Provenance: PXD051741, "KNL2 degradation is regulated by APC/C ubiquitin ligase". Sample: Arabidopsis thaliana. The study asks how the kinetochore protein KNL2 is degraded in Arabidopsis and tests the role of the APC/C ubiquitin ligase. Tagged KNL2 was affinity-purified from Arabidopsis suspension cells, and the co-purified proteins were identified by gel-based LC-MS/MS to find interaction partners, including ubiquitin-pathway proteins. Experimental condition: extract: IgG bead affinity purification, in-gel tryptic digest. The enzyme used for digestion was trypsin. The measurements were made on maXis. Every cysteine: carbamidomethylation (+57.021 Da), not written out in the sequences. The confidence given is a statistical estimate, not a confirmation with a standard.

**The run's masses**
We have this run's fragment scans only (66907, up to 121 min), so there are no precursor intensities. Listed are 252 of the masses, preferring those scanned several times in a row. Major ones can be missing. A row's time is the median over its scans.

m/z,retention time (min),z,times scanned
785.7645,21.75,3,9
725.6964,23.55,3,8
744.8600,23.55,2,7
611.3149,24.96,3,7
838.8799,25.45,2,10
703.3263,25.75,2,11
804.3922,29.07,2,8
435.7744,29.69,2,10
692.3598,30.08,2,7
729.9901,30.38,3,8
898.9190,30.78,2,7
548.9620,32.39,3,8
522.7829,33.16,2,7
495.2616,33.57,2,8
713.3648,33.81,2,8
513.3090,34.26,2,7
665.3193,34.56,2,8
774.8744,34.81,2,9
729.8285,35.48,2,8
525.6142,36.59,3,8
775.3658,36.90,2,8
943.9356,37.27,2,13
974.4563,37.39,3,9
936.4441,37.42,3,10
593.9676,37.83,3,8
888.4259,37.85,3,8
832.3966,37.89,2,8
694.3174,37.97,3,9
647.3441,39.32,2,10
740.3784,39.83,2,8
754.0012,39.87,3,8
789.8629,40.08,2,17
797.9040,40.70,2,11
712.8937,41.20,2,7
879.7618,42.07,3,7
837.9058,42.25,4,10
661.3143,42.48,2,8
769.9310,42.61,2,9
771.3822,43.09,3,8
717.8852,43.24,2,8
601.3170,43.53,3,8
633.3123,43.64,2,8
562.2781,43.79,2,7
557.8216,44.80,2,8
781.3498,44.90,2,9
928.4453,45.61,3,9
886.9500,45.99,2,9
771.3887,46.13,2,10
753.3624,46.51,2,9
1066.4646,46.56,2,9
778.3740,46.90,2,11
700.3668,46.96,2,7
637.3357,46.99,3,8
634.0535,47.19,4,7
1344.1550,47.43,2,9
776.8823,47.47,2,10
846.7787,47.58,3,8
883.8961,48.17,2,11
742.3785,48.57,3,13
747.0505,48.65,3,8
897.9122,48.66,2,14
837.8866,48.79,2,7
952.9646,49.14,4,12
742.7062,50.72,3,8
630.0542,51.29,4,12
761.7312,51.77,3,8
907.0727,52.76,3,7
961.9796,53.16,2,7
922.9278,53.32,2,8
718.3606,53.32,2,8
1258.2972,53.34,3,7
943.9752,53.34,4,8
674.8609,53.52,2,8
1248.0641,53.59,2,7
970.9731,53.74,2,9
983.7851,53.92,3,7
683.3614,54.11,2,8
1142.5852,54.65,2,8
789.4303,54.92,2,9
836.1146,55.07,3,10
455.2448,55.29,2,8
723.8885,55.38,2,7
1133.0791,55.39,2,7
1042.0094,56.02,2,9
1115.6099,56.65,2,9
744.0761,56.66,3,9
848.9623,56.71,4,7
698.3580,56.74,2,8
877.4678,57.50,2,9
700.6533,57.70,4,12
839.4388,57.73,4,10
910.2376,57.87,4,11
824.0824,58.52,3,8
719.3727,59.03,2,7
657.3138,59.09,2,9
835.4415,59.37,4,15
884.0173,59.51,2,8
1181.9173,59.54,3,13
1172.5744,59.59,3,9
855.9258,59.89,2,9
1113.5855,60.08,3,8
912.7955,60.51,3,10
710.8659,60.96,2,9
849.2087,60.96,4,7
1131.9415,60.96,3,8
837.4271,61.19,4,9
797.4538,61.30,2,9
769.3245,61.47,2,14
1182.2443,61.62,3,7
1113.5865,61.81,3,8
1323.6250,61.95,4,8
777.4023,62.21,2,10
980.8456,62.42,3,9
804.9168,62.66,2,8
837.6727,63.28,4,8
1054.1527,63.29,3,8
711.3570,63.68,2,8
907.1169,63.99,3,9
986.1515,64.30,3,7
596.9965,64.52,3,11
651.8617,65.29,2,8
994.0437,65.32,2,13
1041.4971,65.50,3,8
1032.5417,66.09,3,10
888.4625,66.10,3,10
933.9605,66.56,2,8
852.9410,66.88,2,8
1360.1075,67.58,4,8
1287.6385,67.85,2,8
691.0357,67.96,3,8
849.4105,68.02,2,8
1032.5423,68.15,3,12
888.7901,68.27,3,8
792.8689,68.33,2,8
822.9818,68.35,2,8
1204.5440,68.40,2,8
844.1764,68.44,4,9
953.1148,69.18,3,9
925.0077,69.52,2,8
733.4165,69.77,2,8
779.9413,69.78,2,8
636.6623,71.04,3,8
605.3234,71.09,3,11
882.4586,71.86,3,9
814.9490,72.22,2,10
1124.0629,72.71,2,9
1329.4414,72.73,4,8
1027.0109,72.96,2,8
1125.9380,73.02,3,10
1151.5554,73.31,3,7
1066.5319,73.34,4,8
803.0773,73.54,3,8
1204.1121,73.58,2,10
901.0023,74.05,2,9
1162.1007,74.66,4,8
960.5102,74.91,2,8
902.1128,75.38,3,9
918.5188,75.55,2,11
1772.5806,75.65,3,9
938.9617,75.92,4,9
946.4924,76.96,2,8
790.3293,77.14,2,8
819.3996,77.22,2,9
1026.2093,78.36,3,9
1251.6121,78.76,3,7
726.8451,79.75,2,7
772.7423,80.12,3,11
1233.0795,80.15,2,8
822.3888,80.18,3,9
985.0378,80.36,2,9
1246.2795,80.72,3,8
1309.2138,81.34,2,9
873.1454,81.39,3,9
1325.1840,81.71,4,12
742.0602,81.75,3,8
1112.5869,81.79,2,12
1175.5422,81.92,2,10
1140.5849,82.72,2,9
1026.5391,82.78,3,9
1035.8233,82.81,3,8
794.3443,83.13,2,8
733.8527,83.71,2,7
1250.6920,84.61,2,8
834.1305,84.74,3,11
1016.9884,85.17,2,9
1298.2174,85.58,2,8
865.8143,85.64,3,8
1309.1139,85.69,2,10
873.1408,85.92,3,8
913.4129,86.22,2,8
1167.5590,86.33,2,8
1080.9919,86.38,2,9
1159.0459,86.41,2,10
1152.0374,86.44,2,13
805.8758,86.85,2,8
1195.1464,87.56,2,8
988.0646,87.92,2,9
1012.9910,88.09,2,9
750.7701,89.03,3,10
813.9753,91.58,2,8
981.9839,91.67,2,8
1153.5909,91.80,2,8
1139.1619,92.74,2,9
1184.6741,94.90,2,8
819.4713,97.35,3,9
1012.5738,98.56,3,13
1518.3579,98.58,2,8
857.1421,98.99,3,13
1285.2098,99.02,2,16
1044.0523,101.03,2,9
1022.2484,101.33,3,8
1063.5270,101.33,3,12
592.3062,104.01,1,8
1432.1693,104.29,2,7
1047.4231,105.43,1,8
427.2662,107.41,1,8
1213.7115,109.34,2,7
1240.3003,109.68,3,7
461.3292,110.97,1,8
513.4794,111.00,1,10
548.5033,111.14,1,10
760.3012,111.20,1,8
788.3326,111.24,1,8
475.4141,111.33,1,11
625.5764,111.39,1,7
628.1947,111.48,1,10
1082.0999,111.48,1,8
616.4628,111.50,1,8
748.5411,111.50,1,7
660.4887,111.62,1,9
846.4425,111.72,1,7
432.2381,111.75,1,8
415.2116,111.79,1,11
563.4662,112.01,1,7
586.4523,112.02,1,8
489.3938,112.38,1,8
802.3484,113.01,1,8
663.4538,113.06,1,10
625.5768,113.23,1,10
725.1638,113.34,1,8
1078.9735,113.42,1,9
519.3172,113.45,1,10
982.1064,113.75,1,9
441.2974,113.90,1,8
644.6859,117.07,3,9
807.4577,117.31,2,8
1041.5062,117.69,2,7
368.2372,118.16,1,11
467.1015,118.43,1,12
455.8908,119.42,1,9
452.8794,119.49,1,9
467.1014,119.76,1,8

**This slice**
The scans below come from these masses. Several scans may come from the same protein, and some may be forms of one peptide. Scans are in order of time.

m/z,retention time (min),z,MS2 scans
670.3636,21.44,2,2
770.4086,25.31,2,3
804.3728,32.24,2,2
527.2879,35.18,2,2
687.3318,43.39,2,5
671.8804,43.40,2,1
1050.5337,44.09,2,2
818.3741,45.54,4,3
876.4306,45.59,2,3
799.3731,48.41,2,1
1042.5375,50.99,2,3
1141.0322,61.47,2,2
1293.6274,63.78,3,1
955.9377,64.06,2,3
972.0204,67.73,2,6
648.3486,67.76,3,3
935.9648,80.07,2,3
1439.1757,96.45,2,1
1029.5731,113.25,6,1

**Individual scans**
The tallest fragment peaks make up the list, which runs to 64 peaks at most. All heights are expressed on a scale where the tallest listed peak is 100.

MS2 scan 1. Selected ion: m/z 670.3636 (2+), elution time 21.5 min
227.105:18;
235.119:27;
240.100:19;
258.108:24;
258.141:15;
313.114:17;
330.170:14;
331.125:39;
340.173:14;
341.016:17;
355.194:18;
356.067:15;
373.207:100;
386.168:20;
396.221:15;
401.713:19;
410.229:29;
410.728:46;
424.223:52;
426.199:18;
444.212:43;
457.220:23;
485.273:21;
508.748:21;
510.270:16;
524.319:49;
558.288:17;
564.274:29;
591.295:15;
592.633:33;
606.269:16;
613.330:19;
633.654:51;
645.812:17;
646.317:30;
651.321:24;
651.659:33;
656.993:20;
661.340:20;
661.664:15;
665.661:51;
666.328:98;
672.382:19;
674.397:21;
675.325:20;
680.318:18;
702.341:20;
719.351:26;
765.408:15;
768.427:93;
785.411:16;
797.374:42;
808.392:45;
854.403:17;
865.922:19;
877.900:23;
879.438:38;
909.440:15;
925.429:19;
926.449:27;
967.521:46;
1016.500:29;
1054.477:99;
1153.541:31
Sequence: NSELKPGGAIPEK
Assignment confidence: 0.90
Also possible: none in contention
Protein: hypothetical protein (AT9943_LOCUS19789, A0A7G2FCY5)
Ion assignments:
ion	m/z
y3	373.207
y8	768.427
b10	967.521
b4	444.212
b3	331.125
b4-H2O	426.199
y3-H2O	355.194
b3-H2O	313.114
internal-PGGAI	396.221

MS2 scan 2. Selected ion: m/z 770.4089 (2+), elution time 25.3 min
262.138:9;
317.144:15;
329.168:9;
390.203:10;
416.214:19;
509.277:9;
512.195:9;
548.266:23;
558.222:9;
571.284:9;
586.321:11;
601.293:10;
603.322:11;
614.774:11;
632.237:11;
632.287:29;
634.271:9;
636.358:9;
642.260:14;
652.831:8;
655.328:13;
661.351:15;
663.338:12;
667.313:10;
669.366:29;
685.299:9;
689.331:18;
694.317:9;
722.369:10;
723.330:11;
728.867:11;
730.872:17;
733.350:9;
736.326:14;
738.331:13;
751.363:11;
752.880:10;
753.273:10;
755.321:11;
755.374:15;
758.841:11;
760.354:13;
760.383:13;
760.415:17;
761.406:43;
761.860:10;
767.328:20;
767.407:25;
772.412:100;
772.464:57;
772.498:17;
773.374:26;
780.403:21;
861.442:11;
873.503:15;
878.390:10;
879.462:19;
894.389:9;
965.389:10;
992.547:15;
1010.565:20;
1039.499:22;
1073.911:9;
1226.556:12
Sequence: TTNVNHLVISAQDK
Assignment confidence: 0.99
Also possible: none in contention
Protein: BTB/POZ domain-containing protein At1g63850 (At1g63850, Q9CAJ9)
Ion assignments:
ion	m/z
precursor-H2O^2	761.406
y12^2	669.366
y5	548.266
b7	780.403
y9	1010.565
b8	879.462
b4	416.214
y7	760.415
y8	873.503
b3	317.144
b9	992.547
y6	661.351
b8-H2O	861.442
b6	667.313
y3	390.203
y2	262.138

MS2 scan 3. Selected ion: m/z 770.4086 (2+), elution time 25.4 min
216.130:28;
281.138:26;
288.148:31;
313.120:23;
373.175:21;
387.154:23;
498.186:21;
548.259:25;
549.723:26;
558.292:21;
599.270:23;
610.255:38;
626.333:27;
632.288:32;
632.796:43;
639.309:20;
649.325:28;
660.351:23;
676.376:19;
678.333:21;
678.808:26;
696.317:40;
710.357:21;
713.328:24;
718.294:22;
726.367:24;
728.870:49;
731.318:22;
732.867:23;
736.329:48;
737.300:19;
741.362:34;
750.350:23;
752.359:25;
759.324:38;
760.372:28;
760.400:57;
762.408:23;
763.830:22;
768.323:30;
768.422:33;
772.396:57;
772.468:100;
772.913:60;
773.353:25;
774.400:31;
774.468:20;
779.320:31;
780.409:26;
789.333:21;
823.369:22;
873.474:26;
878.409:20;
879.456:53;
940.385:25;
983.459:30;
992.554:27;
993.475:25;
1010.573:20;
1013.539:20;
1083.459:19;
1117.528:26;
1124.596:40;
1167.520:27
Same precursor as scan 2 and at about the same time. The peaks in common include scan 2's b7, b8, b9, y5 and y9.
Sequence: TTNVNHLVISAQDK
Assignment confidence: 0.90
Also possible: none in contention
Protein: BTB/POZ domain-containing protein At1g63850 (At1g63850, Q9CAJ9)
Ion assignments:
ion	m/z
b8	879.456
y10	1124.596
b9	992.554
b7	780.409
y5	548.259
y12-H2O^2	660.351
y3-NH3	373.175
y9	1010.573

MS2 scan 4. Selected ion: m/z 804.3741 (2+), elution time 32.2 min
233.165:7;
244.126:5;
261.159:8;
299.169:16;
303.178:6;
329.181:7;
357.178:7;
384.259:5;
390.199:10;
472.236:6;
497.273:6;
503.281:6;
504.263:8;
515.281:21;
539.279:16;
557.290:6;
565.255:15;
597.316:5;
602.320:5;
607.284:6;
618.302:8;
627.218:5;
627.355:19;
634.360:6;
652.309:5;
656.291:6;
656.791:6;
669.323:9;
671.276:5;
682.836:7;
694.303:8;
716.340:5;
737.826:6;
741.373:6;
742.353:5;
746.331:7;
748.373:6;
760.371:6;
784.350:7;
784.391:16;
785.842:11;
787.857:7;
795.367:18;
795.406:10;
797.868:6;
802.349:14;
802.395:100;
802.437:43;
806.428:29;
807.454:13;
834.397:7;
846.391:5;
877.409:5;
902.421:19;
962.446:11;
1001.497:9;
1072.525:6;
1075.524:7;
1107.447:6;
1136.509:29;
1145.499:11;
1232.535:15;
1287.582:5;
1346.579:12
Sequence: FLNSNEDCPNIQR selected as M+1
Assignment confidence: 0.90
Also possible: none in contention
Protein: BTB/POZ domain-containing protein At1g63850 (At1g63850, Q9CAJ9)
Ion assignments:
ion	m/z
y5	627.355
y7	902.421
precursor-NH3^2	795.367
y10	1232.535
b7-H2O	802.349
y11	1346.579
y9	1145.499
b2	261.159
a2	233.165
y2	303.178

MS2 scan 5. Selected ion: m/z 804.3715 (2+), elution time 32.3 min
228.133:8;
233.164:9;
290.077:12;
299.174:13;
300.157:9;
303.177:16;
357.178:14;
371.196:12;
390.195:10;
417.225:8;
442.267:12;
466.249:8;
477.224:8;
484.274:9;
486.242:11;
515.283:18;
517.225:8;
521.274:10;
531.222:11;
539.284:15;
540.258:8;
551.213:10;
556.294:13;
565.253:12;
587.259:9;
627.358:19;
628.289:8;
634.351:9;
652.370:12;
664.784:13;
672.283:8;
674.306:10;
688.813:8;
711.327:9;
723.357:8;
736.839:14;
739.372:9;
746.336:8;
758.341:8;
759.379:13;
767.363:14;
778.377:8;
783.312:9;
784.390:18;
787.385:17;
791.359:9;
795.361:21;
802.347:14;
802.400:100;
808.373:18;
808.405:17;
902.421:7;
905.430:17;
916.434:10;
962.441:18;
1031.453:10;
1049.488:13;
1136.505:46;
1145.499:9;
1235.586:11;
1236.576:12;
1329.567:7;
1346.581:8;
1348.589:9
Sequence: FLNSNEDCPNIQR selected as M+1
Assignment confidence: 0.99
Also possible: none in contention
Protein: BTB/POZ domain-containing protein At1g63850 (At1g63850, Q9CAJ9)
Ion assignments:
ion	m/z
precursor-NH3^2	795.361
y5	627.358
y6	787.385
y2	303.177
b7-H2O	802.347
y11-H2O^2	664.784
y8	1031.453
y9	1145.499
a2	233.164
y11	1346.581
y7	902.421
y11-NH3	1329.567

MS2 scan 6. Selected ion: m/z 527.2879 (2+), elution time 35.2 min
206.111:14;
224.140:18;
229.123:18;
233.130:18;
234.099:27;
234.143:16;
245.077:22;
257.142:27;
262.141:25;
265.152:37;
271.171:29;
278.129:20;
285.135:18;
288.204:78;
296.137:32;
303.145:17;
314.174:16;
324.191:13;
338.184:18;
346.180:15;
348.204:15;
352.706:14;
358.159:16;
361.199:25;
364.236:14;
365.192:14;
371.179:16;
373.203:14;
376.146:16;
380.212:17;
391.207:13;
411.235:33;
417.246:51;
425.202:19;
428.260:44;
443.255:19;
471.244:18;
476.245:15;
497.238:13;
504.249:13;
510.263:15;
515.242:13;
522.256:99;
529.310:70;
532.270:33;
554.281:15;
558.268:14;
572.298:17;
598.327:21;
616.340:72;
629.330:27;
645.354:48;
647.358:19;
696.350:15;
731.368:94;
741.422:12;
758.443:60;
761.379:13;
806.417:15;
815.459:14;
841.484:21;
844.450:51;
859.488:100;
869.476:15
Sequence: GHTLLDEIR
Assignment confidence: 0.99
Also possible: none in contention
Protein: Endoribonuclease YBEY, chloroplastic (YBEY, Q8L5Z4)
Ion assignments:
ion	m/z
y7	859.488
y2	288.204
y6	758.443
y3	417.246
y5	645.354
y4	532.270
b3	296.137
y7-H2O	841.484
b3-H2O	278.129
internal-LLDE	471.244
internal-LDE	358.159
y5-H2O^2	314.174
y4-NH3	515.242
b4-H2O	391.207
y6-NH3	741.422

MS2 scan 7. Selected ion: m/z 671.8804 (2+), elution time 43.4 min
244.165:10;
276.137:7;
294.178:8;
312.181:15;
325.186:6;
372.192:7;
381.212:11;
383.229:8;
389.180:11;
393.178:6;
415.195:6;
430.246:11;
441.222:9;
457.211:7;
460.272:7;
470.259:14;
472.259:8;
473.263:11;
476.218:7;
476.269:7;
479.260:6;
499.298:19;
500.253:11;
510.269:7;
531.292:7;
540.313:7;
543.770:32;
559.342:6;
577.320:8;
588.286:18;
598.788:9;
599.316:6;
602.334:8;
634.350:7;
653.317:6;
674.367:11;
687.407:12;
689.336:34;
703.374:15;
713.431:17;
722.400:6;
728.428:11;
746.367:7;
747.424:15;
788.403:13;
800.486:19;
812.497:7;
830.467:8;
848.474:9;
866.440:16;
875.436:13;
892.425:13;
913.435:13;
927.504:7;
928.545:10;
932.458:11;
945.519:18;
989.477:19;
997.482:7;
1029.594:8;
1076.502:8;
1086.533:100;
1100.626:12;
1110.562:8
Sequence: ELATQIQVEALK
Assignment confidence: 0.90
Also possible: none in contention
Protein: DEAD-box ATP-dependent RNA helicase 46 (RH46, Q9LYJ9)
Ion assignments:
ion	m/z
y7	800.486
y6	687.407
y10	1100.626
y8	928.545
y9	1029.594
y4	460.272
y5	559.342
Likely also present: QTLMYTATWPK, 2+, precursor 670.34. Ions: y2 244.165, y3 430.246, y4 531.292, y6 703.374, y7 866.440, y8 997.482, y9 1110.562

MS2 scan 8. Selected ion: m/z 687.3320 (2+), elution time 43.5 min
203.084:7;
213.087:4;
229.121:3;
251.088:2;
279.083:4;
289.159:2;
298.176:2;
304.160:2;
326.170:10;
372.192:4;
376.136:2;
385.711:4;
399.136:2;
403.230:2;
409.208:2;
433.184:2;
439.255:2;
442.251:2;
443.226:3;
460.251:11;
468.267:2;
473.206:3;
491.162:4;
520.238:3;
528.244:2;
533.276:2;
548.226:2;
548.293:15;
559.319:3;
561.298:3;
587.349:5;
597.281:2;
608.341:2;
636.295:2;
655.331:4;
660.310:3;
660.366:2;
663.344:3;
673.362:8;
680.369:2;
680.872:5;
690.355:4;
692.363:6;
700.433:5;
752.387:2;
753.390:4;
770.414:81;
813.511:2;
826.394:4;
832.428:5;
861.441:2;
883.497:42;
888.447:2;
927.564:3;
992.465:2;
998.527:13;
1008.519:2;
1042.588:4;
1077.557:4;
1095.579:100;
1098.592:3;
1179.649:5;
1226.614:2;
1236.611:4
Sequence: unidentified

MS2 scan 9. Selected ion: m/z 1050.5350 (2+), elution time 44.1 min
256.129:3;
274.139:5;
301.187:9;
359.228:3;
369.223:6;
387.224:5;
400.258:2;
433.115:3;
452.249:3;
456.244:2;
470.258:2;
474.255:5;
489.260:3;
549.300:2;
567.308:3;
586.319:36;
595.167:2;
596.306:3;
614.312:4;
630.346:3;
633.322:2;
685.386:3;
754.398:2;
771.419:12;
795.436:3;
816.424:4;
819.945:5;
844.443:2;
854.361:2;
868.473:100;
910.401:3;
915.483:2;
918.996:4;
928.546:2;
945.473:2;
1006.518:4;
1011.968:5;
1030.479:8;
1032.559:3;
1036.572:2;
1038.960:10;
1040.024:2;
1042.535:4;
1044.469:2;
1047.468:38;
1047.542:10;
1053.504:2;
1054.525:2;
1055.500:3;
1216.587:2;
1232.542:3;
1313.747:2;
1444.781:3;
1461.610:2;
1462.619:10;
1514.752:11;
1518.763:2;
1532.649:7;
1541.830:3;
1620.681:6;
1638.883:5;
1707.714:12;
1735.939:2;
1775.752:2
Sequence: ANVVQAQSDM[+15.9949]LEIVPPGTSK
Assignment confidence: 0.60
Also possible: none in contention
Protein: Endoribonuclease YBEY, chloroplastic (YBEY, Q8L5Z4), if the peptide is right
Ion assignments:
ion	m/z
y6	586.319
b14	1514.752
y19-NH3^2	1006.518
y5	489.260
y7	685.386

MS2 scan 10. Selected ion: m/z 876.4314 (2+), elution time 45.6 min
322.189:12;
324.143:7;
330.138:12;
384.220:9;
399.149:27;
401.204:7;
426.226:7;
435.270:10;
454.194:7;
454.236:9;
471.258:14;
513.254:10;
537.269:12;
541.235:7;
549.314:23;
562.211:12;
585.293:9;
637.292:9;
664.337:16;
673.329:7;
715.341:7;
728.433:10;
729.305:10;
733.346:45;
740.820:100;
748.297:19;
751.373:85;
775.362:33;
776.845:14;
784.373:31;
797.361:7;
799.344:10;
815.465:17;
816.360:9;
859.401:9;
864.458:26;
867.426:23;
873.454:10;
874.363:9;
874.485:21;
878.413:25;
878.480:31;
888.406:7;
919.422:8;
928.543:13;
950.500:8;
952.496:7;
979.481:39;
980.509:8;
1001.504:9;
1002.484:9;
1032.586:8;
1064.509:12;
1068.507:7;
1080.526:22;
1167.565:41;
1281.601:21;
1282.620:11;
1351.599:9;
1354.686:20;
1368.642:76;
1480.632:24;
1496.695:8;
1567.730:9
Sequence: AIAQSNSTDISDNLFR
Assignment confidence: 0.99
Also possible: none in contention
Protein: hypothetical protein (AT9943_LOCUS19789, A0A7G2FCY5)
Ion assignments:
ion	m/z
y6	751.373
y12	1368.642
y10	1167.565
y8	979.481
y14-H2O^2	775.362
y14^2	784.373
y7	864.458
precursor-H2O^2	867.426
y4	549.314
y9	1080.526
y11	1281.601
y5	664.337
b5	471.258
y2	322.189
internal-QSN	330.138
y3	435.270
b10	1001.504
b6	585.293
y12-NH3	1351.599
y14	1567.730
b4	384.220
b5-NH3	454.236
y13	1496.695
b9	888.406

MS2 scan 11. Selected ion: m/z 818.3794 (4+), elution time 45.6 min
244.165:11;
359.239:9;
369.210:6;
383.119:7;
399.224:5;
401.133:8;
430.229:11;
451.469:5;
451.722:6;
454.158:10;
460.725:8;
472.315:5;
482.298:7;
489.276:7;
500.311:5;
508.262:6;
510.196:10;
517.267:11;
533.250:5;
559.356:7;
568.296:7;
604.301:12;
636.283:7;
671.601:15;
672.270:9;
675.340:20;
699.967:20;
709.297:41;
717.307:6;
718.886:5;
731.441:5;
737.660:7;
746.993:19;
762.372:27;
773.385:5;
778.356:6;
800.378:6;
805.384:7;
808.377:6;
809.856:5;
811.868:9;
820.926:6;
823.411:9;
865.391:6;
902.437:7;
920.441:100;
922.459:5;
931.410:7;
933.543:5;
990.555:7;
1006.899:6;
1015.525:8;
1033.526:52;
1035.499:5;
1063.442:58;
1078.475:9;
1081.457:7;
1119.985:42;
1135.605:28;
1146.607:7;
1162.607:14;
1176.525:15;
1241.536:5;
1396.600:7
Sequence: AHDADLHCVDWNPHDNNLILTGSADNTVR
Assignment confidence: 0.90
Also possible: none in contention
Protein: WD-40 repeat-containing protein MSI5 (MSI5, Q9SU78)
Ion assignments:
ion	m/z
y9	920.441
y10	1033.526
y7	762.372
y6	675.340
y5	604.301
y10^2	517.267
b5	510.196
y9^2	460.725
y4	489.276
y11	1146.607
y9-H2O	902.437
y10-H2O^2	508.262
y9-H2O^2	451.722

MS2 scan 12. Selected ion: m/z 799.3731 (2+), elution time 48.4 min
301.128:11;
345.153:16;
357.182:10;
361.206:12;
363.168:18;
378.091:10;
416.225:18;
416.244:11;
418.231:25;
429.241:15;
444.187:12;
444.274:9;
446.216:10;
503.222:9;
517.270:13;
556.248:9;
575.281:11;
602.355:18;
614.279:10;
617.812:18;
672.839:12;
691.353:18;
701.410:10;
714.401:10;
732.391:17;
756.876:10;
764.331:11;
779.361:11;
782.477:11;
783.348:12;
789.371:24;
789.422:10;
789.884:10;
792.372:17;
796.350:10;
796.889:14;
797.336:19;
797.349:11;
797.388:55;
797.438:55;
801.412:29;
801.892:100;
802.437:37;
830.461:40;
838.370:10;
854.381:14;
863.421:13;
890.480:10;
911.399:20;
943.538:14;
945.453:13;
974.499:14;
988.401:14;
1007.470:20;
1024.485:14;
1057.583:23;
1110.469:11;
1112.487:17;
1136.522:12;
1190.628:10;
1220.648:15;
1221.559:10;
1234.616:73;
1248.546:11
Sequence: GCCYNLEVLAGDVK
Assignment confidence: 0.90
Also possible: none in contention
Protein: hypothetical protein (AT9943_LOCUS19789, A0A7G2FCY5)
Ion assignments:
ion	m/z
y8	830.461
y4	418.231
y10	1057.583
y6	602.355
y11	1220.648
y9	943.538
y3	361.206
y7	701.410
b3	378.091

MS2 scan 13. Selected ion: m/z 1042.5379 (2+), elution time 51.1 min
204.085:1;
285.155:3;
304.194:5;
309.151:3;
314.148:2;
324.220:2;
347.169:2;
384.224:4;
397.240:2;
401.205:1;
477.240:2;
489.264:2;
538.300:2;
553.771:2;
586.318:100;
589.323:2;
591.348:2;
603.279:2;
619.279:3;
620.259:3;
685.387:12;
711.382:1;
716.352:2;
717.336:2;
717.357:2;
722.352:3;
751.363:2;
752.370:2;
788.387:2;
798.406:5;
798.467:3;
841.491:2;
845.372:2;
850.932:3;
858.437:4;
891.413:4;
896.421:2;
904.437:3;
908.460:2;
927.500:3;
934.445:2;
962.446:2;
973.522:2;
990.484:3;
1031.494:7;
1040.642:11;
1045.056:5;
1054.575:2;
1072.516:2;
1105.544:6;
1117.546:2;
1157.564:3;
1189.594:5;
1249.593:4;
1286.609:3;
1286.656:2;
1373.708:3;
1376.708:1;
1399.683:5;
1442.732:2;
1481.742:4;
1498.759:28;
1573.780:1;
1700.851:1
Sequence: ANVVQAQSDMLEIVPPGTSK
Assignment confidence: 0.90
Also possible: none in contention
Protein: Endoribonuclease YBEY, chloroplastic (YBEY, Q8L5Z4)
Ion assignments:
ion	m/z
y6	586.318
b14	1498.759
y7	685.387
b8	798.406
b13	1399.683
b4	384.224
b14-NH3	1481.742
b3	285.155
y13	1373.708
b12	1286.609
y8	798.467
b11	1157.564
y9	927.500
y16^2	850.932
y12	1286.656
b9-NH3	896.421
y5	489.264
y16	1700.851
b7	711.382

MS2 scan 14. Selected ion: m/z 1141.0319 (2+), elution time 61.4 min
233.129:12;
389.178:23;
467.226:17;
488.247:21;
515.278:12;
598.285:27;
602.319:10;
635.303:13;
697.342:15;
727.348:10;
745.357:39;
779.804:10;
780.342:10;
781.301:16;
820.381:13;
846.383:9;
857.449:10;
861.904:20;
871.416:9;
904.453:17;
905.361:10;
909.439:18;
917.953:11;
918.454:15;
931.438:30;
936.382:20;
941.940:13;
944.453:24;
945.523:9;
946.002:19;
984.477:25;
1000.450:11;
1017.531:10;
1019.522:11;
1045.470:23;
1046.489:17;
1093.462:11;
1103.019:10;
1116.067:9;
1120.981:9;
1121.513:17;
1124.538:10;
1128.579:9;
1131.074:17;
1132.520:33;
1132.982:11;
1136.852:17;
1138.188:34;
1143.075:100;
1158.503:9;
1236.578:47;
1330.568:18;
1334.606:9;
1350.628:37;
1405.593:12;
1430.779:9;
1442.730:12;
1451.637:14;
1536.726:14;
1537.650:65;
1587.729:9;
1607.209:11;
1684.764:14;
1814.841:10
Sequence: TGYLYFWNPETNVTQYER
Assignment confidence: 0.85
Also possible: none in contention
Protein: DEAD-box ATP-dependent RNA helicase 46 (RH46, Q9LYJ9)
Ion assignments:
ion	m/z
y10	1236.578
b6	745.357
y11	1350.628
precursor-NH3^2	1132.520
b7	931.438
b5	598.285
b8	1045.470
y7	909.439
y3	467.226
y9-H2O	1121.513
y12	1536.726
b6-H2O	727.348
b15	1814.841
b9-H2O	1124.538

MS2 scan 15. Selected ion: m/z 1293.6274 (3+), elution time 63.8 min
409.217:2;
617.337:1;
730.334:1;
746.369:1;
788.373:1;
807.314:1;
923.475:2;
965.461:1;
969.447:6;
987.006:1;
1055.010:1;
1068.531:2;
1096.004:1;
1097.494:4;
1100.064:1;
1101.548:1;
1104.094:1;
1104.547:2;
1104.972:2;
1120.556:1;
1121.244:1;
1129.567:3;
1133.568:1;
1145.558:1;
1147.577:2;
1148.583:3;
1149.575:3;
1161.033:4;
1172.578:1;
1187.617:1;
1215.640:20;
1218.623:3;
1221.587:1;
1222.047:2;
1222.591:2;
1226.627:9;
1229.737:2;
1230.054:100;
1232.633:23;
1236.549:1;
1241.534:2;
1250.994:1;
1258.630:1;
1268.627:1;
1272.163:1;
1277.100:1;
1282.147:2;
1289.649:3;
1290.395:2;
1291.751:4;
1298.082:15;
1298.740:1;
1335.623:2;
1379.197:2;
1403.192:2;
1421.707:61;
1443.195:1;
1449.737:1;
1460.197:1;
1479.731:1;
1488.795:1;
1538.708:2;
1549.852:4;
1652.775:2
Sequence: GDSKSCVEFFNRMIVEGTRPSQTTLTSILMACSR
Assignment confidence: 0.60
Also possible: none in contention
Protein: hypothetical protein (AT9943_LOCUS20185, A0A7G2FGV3), if the peptide is right
Ion assignments:
ion	m/z
y22^2	1226.627
y20^2	1104.547
y10-H2O	1133.568
y19^2	1055.010

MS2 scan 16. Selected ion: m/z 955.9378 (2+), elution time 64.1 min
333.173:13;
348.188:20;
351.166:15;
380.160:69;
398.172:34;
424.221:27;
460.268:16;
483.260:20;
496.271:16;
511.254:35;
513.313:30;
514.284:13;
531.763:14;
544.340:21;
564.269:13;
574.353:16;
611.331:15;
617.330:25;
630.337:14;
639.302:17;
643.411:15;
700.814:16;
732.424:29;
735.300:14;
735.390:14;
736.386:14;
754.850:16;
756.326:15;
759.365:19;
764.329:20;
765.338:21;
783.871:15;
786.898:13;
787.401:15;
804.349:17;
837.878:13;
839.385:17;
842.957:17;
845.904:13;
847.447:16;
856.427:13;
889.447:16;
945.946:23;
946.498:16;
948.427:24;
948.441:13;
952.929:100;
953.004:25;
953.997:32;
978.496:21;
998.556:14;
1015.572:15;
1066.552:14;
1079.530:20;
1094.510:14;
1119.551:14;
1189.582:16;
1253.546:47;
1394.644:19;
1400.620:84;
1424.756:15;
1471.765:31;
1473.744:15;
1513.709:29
Sequence: FSYIFCDMDGTLLNSK
Assignment confidence: 0.99
Also possible: none in contention
Protein: Endoribonuclease YBEY, chloroplastic (YBEY, Q8L5Z4)
Ion assignments:
ion	m/z
y12	1400.620
b3-H2O	380.160
y11	1253.546
b4	511.254
b3	398.172
y7	732.424
y13	1513.709
internal-YIF	424.221
y9	978.496
y3	348.188
a4	483.260
y12^2	700.814
y8	847.447
y5	574.353

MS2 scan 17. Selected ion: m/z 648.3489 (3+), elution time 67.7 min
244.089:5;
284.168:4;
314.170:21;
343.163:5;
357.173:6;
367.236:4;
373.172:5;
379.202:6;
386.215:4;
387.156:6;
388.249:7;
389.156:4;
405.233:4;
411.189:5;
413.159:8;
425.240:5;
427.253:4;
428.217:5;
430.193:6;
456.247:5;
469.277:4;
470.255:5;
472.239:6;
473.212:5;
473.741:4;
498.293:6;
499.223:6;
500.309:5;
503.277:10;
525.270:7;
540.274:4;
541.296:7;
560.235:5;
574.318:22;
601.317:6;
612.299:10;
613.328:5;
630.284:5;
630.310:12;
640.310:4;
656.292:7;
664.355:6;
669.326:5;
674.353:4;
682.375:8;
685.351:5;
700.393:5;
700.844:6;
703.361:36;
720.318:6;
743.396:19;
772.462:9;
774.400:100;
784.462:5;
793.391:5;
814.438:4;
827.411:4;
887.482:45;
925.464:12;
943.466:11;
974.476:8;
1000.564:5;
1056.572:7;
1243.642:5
Sequence: AEIISSVDQLIAEADIQK
Assignment confidence: 0.99
Also possible: none in contention
Protein: Endoribonuclease YBEY, chloroplastic (YBEY, Q8L5Z4)
Ion assignments:
ion	m/z
y7	774.400
y8	887.482
y6	703.361
y5	574.318
b3	314.170
b9-H2O	925.464
b9	943.466
y4	503.277
b7-H2O	682.375
b10	1056.572
y3	388.249
internal-DQL	357.173
b6	601.317
internal-SVDQ	430.193
internal-VDQL	456.247
b7	700.393
y11	1243.642
y11-H2O^2	613.328
y6-H2O	685.351
y9	1000.564
internal-DQLI	470.255
b4	427.253

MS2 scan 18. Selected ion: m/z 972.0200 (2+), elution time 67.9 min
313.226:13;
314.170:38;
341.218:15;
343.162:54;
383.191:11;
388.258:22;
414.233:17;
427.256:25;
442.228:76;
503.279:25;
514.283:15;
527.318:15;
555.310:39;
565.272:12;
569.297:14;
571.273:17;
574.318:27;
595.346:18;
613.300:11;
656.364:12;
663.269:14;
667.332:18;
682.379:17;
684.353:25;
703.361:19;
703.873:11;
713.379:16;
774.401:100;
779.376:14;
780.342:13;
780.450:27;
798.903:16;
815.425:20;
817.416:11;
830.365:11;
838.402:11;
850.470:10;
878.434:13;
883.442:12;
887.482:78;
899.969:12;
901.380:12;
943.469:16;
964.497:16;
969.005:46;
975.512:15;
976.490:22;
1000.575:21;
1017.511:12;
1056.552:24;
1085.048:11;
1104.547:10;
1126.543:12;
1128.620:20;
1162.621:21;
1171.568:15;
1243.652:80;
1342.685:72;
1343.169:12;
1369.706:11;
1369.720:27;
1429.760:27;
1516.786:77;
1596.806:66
The same neutral mass as scan 17, at another charge and at about the same time. The peaks in common include that scan's y3, y4, y5, y6, y7, y8, y9 and y11.
Sequence: AEIISSVDQLIAEADIQK
Assignment confidence: 0.99
Also possible: none in contention
Protein: Endoribonuclease YBEY, chloroplastic (YBEY, Q8L5Z4)
Ion assignments:
ion	m/z
y7	774.401
y11	1243.652
y8	887.482
y14	1516.786
internal-VDQ	343.162
b3	314.170
y5	574.318
b13	1369.720
y13	1429.760
b4	427.256
y4	503.279
b10	1056.552
y3	388.258
y9	1000.575
b8	815.425
y10	1128.620
y6	703.361
b7-H2O	682.379
b9	943.469
b5	514.283

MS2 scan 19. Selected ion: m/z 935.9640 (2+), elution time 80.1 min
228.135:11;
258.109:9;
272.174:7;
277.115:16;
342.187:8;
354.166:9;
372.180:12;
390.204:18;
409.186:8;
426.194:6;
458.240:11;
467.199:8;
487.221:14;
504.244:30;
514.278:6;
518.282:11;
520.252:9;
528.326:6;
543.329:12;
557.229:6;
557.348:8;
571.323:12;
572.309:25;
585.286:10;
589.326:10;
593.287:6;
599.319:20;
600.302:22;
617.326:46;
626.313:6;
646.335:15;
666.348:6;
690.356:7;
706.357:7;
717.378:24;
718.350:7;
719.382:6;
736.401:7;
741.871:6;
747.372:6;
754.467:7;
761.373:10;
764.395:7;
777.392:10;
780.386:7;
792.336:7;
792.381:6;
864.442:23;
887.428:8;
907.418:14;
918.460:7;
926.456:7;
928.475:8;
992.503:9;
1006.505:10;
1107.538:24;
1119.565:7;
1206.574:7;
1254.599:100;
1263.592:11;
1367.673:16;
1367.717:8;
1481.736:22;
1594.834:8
Sequence: EFINIFDQFAQELEK
Assignment confidence: 0.99
Also possible: none in contention
Protein: GMP synthase [glutamine-hydrolyzing] (AXX17_At1g57100, A0A178W8M8)
Ion assignments:
ion	m/z
y10	1254.599
b5	617.326
b4	504.244
y6	717.378
y9	1107.538
y7	864.442
b5-NH3	600.302
y12	1481.736
b5-H2O	599.319
b3	390.204
b2	277.115
y11	1367.673
y5	646.335
b4-NH3	487.221
internal-IN	228.135
y4	518.282
y8	992.503
internal-QE	258.109
y13	1594.834
a6	736.401
b6	764.395
b6-NH3	747.372

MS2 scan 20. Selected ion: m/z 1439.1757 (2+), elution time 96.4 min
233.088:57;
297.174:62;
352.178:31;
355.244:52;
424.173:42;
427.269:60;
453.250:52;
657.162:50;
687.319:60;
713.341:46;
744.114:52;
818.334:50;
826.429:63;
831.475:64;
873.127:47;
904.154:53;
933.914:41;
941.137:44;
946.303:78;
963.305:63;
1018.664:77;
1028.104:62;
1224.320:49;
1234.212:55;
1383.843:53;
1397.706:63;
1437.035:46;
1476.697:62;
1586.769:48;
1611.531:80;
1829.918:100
Sequence: not identified

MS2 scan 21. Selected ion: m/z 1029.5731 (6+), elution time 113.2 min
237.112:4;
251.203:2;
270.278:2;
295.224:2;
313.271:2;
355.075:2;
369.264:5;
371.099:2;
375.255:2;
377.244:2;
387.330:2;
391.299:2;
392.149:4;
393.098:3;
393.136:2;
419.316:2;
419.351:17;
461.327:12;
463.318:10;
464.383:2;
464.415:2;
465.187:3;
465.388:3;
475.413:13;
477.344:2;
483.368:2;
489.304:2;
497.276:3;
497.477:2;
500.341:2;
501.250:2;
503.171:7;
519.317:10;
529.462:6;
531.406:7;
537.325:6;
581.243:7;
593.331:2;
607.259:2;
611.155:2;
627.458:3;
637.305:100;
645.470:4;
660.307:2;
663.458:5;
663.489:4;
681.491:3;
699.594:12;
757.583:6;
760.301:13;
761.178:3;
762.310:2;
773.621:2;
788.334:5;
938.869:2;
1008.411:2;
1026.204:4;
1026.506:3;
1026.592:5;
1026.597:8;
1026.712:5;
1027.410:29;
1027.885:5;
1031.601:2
Sequence: unidentified

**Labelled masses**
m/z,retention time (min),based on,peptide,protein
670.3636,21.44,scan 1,NSELKPGGAIPEK,hypothetical protein (A0A7G2FCY5)
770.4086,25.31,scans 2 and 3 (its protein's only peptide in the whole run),TTNVNHLVISAQDK,At1g63850 (rests on one peptide)
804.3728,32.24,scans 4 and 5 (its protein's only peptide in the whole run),FLNSNEDCPNIQR selected as M+1,At1g63850 (rests on one peptide)
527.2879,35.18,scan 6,GHTLLDEIR,YBEY
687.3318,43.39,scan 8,no label,-
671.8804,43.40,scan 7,ELATQIQVEALK,RH46
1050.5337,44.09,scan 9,ANVVQAQSDM[+15.9949]LEIVPPGTSK (uncertain),"YBEY, if the peptide is right"
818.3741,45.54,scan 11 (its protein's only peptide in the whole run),AHDADLHCVDWNPHDNNLILTGSADNTVR,MSI5 (rests on one peptide)
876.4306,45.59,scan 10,AIAQSNSTDISDNLFR,hypothetical protein (A0A7G2FCY5)
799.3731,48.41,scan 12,GCCYNLEVLAGDVK,hypothetical protein (A0A7G2FCY5)
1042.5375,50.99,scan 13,ANVVQAQSDMLEIVPPGTSK,YBEY
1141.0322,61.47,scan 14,TGYLYFWNPETNVTQYER,RH46
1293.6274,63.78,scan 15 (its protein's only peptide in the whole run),GDSKSCVEFFNRMIVEGTRPSQTTLTSILMACSR (uncertain),"hypothetical protein (A0A7G2FGV3), if the peptide is right (rests on one peptide)"
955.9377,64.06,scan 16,FSYIFCDMDGTLLNSK,YBEY
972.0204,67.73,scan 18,AEIISSVDQLIAEADIQK,YBEY
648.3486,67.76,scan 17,AEIISSVDQLIAEADIQK,YBEY
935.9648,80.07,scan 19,EFINIFDQFAQELEK,GMP synthase [glutamine-hydrolyzing] (A0A178W8M8)
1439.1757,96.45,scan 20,no label,-
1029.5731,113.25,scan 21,no label,-

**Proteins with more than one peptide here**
- Scans 1, 10 and 12: 3 peptides of hypothetical protein (AT9943_LOCUS19789, A0A7G2FCY5). These scans cover residues 84-97, 257-272 and 327-339 of its 498 residues.
- Scans 2, 3, 4 and 5: 2 peptides of BTB/POZ domain-containing protein At1g63850 (At1g63850, Q9CAJ9). These scans cover residues 101-114 and 503-515 of its 548 residues.
- Scans 6, 13, 16, 17 and 18: 4 peptides of Endoribonuclease YBEY, chloroplastic (YBEY, Q8L5Z4). These scans cover residues 227-235, 312-327, 450-467 and 493-512 of its 584 residues. Scan 9 may belong here too.
- Scans 7 and 14: 2 peptides of DEAD-box ATP-dependent RNA helicase 46 (RH46, Q9LYJ9). These scans cover residues 29-46 and 244-255 of its 645 residues.